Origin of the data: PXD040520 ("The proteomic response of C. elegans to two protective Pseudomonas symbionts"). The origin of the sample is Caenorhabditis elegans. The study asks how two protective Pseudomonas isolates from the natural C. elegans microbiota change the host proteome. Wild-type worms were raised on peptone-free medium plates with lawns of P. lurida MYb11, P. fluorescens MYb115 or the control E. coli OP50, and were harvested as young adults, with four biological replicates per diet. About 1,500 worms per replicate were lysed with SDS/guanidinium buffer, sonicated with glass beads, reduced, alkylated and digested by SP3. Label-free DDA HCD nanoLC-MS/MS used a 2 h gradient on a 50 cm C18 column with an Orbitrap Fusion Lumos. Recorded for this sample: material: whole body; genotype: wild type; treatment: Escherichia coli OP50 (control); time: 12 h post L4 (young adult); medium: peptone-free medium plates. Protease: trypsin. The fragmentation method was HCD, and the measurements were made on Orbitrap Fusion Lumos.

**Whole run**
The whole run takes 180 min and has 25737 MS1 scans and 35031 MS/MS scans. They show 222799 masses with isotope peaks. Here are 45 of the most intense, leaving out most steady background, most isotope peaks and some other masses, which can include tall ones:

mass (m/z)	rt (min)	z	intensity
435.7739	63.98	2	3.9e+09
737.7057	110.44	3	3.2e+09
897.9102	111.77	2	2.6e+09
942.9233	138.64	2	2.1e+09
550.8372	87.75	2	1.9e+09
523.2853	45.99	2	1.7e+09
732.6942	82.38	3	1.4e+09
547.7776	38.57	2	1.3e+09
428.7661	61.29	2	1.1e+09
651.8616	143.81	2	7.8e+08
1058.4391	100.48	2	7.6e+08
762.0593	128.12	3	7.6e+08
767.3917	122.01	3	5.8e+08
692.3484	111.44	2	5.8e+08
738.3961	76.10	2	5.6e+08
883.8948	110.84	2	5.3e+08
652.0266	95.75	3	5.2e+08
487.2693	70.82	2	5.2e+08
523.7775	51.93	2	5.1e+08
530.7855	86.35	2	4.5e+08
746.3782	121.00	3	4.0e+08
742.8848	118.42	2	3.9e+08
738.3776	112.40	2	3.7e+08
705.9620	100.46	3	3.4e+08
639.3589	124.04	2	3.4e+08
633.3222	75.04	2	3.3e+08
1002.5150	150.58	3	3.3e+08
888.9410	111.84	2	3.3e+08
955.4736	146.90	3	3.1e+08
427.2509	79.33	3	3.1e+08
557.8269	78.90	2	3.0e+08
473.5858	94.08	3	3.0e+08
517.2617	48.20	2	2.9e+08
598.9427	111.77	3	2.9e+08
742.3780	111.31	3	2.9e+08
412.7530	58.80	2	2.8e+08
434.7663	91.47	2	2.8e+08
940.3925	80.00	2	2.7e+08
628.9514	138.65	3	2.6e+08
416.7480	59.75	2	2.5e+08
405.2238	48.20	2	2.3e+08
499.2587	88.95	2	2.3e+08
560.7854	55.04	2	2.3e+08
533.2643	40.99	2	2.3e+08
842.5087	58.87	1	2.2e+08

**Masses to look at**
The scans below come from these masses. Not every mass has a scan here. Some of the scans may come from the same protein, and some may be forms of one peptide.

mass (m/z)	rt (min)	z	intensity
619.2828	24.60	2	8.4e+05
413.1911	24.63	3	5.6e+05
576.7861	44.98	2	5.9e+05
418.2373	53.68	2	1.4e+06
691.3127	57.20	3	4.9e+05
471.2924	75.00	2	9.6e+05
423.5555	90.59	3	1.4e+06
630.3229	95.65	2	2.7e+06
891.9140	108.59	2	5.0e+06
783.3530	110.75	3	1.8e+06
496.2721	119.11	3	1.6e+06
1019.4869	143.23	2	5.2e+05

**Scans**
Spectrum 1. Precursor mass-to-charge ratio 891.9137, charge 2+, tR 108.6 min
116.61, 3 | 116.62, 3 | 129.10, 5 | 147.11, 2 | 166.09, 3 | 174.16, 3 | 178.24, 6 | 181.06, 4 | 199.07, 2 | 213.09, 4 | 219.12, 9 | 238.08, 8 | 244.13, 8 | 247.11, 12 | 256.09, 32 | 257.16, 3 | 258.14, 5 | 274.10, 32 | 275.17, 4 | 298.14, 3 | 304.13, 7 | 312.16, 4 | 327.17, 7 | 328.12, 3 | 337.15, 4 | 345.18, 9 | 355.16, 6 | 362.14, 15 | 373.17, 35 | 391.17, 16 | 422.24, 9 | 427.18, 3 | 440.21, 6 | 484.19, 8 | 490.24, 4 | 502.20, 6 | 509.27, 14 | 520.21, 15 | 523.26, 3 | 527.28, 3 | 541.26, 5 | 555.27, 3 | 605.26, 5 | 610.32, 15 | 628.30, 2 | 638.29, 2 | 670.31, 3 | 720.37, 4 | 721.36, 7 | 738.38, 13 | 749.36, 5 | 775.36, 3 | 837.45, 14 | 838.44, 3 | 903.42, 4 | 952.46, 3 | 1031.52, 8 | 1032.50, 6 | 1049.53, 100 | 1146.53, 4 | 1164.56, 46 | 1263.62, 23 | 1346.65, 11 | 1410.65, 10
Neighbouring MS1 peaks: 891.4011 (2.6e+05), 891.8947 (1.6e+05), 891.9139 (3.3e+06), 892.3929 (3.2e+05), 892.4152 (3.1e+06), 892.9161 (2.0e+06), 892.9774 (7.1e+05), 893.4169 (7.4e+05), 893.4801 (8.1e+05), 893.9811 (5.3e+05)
Ranking: {"[Acetyl]-SSGVM[Oxidation]VDPDVQTSFQK": "99%"}
Labelled peaks: y(1)-H2O 129.10, y(1) 147.11, b(2)-H2O 199.07, DP internal 213.09, VM[Oxidation]-CO internal 219.12, SGV internal 244.13, VM[Oxidation] internal 247.11, b(3)-H2O 256.09, y(2)-H2O 257.16, y(2)-NH3 258.14, b(3) 274.10, y(2) 275.17, GVM[Oxidation] internal 304.13, VDP internal 312.16, DPD internal 328.12, a(4) 345.18, b(4)-H2O 355.16, M[Oxidation]VD internal 362.14, b(4) 373.17, SGVM[Oxidation] internal 391.17, y(3) 422.24, VDPD internal 427.18, PDVQ internal 440.21, b(5)-H2O 502.20, y(4) 509.27, b(5) 520.21, PDVQT internal 541.26, y(5) 610.32, b(7)-CH4SO 670.31, y(6)-H2O 720.37, y(6)-NH3 721.36, y(6) 738.38, y(14)-NH3++ 775.36, y(7) 837.45, y(9)-H2O 1031.52, y(9)-NH3 1032.50, y(9) 1049.53, y(10) 1164.56, y(11) 1263.62, y(12) 1410.65

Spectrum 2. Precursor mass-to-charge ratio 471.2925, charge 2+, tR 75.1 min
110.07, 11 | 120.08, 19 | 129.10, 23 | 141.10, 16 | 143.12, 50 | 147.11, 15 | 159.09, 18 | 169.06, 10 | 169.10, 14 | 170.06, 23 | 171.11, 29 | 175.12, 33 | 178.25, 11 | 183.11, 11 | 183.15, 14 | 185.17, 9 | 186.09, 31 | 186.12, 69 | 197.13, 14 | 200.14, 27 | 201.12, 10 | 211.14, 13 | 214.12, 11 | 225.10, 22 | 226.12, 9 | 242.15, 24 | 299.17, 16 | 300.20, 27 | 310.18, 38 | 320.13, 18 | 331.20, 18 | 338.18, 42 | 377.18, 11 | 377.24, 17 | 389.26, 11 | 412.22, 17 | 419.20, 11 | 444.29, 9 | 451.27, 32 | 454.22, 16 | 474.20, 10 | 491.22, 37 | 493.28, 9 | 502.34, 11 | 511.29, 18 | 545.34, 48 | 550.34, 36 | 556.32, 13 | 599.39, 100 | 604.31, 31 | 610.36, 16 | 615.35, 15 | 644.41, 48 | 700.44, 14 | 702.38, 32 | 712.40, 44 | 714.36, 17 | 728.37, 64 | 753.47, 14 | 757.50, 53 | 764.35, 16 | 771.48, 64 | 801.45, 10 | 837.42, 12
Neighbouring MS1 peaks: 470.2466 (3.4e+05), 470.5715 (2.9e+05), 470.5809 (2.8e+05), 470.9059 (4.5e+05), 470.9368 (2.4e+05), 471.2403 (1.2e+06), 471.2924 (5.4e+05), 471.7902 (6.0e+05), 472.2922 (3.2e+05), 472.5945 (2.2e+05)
Ranking: {"GIATPIITR": "99%"}
Labelled peaks: a(2) 143.12, b(2) 171.11, y(1) 175.12, b(3) 242.15, y(5)++ 300.20, y(7)-H2O++ 377.24, y(4) 502.34, y(5) 599.39, y(6) 700.44, y(7)-H2O 753.47, y(7) 771.48

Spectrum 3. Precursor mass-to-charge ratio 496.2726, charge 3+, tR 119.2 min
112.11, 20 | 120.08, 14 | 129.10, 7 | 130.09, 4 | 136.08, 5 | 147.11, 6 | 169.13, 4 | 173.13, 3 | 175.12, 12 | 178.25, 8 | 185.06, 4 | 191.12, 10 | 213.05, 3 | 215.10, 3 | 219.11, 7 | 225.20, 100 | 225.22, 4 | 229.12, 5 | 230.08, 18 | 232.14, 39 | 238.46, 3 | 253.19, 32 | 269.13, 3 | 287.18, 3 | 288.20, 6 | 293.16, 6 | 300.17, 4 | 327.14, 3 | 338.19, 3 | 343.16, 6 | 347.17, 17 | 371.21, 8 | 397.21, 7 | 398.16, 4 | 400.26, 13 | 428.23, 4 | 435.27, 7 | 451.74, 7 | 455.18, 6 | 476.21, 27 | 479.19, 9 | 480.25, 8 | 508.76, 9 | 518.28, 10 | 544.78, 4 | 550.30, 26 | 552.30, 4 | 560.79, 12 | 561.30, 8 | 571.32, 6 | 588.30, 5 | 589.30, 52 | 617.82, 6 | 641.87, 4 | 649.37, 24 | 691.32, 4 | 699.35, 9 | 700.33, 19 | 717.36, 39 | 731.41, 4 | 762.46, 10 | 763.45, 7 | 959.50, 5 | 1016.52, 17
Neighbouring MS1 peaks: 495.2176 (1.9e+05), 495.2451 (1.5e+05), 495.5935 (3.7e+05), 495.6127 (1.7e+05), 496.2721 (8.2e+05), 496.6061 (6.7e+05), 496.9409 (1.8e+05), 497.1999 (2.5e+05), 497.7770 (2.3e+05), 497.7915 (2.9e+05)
Ranking: no reliable match

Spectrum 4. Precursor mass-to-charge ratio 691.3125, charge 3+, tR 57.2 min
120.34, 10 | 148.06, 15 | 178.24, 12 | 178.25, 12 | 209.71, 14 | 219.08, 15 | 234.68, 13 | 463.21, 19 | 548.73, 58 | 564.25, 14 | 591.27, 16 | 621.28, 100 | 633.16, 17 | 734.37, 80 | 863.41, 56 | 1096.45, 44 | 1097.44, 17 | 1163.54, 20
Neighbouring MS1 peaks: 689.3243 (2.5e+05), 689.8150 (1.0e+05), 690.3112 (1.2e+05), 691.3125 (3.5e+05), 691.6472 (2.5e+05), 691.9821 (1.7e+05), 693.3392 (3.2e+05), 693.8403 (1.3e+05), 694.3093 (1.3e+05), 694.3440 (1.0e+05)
Ranking: unknown

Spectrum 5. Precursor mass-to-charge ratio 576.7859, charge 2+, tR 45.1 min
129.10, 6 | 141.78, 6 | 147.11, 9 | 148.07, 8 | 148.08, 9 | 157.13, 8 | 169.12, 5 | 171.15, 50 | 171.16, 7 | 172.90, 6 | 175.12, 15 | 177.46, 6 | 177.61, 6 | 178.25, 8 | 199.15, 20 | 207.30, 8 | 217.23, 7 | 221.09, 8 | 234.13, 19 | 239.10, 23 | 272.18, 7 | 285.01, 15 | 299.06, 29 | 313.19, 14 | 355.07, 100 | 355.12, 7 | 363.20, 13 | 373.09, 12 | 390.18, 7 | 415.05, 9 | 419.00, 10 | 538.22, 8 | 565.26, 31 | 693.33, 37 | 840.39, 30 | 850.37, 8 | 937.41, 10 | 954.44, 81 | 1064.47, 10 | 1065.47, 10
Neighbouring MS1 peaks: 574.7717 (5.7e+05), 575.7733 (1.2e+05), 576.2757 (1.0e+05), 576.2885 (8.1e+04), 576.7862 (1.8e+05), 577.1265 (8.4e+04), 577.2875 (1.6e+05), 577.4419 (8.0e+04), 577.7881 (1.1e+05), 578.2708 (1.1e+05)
Ranking: {"VVNFQSDTSR": "99%"}
Labelled peaks: a(2) 171.15, y(1) 175.12, b(2) 199.15, b(3) 313.19, y(3) 363.20, NFQ internal 390.18, y(5) 565.26, y(6) 693.33, y(7) 840.39, y(8)-NH3 937.41, y(8) 954.44

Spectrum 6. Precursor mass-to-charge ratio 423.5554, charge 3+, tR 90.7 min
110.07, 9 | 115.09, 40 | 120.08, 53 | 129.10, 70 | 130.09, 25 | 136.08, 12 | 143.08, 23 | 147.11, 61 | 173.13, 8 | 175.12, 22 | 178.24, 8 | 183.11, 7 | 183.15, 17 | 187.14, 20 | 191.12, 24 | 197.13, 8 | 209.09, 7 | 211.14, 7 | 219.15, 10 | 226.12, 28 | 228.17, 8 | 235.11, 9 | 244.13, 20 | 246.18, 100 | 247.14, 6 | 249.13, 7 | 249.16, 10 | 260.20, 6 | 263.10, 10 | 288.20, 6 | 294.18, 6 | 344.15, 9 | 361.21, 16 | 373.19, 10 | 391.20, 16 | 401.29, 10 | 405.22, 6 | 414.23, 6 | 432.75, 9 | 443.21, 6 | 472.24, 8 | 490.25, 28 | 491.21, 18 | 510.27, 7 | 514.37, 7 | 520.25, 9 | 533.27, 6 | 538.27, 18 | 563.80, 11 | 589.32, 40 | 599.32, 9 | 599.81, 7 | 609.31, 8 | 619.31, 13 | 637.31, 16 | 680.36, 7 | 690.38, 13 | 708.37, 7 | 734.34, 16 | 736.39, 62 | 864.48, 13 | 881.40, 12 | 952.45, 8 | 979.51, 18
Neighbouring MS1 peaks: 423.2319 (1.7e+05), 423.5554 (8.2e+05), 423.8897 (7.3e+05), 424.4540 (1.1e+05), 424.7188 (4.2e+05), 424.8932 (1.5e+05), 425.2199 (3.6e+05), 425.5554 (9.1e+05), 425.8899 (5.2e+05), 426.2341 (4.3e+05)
Ranking: {"AAFDKFVEDVK": "99%"}
Labelled peaks: a(2) 115.09, F immonium 120.08, y(1)-H2O 129.10, y(1)-NH3 130.09, b(2) 143.08, y(1) 147.11, FV-CO internal 219.15, y(2)-H2O 228.17, FD-CO internal 235.11, DK internal 244.13, y(2) 246.18, FV internal 247.14, FD internal 263.10, VED internal 344.15, y(3) 361.21, FDK internal 391.20, y(7)++ 432.75, y(4)-H2O 472.24, y(4) 490.25, FVED internal 491.21, b(5) 533.27, FDKF internal 538.27, y(9)++ 563.80, y(5) 589.32, y(10)++ 599.32, y(6) 736.39, y(7) 864.48, y(8) 979.51

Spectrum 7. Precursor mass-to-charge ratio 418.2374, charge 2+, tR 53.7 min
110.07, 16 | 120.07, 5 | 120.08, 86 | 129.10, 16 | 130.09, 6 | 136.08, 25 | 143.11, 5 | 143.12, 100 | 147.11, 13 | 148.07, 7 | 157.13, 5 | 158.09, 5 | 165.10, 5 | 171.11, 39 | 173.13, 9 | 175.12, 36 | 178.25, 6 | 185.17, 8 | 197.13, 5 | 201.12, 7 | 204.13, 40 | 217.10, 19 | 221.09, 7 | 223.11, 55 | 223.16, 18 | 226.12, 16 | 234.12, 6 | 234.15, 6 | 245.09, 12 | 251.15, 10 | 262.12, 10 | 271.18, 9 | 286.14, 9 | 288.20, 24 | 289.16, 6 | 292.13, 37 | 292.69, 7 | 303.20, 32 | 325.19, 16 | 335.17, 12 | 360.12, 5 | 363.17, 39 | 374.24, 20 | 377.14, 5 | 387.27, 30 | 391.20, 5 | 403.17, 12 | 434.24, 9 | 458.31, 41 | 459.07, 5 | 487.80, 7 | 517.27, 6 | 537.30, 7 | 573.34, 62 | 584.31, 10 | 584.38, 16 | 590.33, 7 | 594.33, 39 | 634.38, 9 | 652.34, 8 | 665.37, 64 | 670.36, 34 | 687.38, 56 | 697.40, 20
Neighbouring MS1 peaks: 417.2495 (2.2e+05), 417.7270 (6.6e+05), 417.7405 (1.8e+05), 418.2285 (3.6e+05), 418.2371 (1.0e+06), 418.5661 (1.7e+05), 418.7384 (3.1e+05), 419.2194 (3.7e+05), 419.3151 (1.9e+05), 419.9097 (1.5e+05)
Ranking: {"GLAGYAVGK": "99%"}
Labelled peaks: y(1)-H2O 129.10, y(1)-NH3 130.09, Y immonium 136.08, a(2) 143.12, y(1) 147.11, b(2) 171.11, y(2) 204.13, AGY internal 292.13, y(3) 303.20, AGYA internal 363.17, y(4) 374.24, GYAV internal 391.20, y(5) 537.30, y(6) 594.33, y(7) 665.37

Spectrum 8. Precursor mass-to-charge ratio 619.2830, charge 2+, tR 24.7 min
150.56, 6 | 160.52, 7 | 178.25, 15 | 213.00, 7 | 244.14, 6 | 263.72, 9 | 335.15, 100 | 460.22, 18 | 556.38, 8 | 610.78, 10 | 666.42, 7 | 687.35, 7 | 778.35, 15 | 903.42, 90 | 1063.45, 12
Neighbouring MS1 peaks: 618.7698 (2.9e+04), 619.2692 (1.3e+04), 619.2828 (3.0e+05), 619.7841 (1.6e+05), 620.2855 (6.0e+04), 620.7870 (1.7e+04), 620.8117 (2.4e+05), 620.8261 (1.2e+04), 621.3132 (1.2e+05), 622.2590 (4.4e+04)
Ranking: {"SRTDNLTDC[Carbamidomethyl]R": "99%"}
Labelled peaks: b(2) 244.14, y(2) 335.15, b(4) 460.22, p-NH3++ 610.78, b(6) 687.35, y(6) 778.35, b(8) 903.42, b(9) 1063.45

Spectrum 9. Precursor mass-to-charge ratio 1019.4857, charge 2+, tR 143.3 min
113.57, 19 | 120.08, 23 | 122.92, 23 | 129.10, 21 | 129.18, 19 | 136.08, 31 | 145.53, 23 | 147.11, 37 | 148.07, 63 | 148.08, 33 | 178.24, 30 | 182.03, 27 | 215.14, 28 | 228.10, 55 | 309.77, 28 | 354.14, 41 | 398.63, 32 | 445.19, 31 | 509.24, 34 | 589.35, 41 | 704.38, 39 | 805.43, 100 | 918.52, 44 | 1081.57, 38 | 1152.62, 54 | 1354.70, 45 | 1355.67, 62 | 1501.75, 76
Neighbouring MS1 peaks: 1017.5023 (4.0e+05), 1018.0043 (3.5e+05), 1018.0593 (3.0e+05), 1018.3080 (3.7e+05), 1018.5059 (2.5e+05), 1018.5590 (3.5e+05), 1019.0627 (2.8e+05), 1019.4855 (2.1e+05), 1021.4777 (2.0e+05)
Ranking: {"SSASGFFDSAYITDDLTIK": "99%"}
Labelled peaks: F immonium 120.08, y(1)-H2O 129.10, Y immonium 136.08, y(1) 147.11, IT internal 215.14, b(3)-H2O 228.10, ITDD internal 445.19, y(5) 589.35, y(6) 704.38, y(7) 805.43, y(8) 918.52, y(9) 1081.57, y(10) 1152.62, y(12) 1354.70, y(13) 1501.75

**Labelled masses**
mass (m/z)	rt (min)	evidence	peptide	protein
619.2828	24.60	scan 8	SRTDNLTDC[Carbamidomethyl]R	F53E2.2
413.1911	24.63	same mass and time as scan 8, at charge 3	SRTDNLTDC[Carbamidomethyl]R	F53E2.2
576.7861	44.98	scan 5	VVNFQSDTSR	CUB_2 domain-containing protein (P91369)
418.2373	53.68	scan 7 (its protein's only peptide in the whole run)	GLAGYAVGK	mrps-5 (rests on one peptide)
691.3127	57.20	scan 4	not assigned	-
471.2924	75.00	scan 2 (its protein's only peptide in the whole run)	GIATPIITR	R144.12 (rests on one peptide)
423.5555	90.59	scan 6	AAFDKFVEDVK	F53E2.2
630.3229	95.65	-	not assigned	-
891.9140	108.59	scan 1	[Acetyl]-SSGVM[Oxidation]VDPDVQTSFQK	F53E2.2
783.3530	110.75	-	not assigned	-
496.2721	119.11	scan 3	not assigned	-
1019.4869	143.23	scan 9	SSASGFFDSAYITDDLTIK	CUB_2 domain-containing protein (P91369)

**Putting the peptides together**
- Scans 1, 6 and 8: 3 peptides of Actin-depolymerizing factor 1, isoforms a/b (F53E2.2, Q07750). These scans cover residues 2-17 and 61-81 of its 212 residues.
- Scans 5 and 9: 2 peptides of CUB_2 domain-containing protein (CELE_K11H12.4, P91369). These scans cover residues 269-297 of its 407 residues.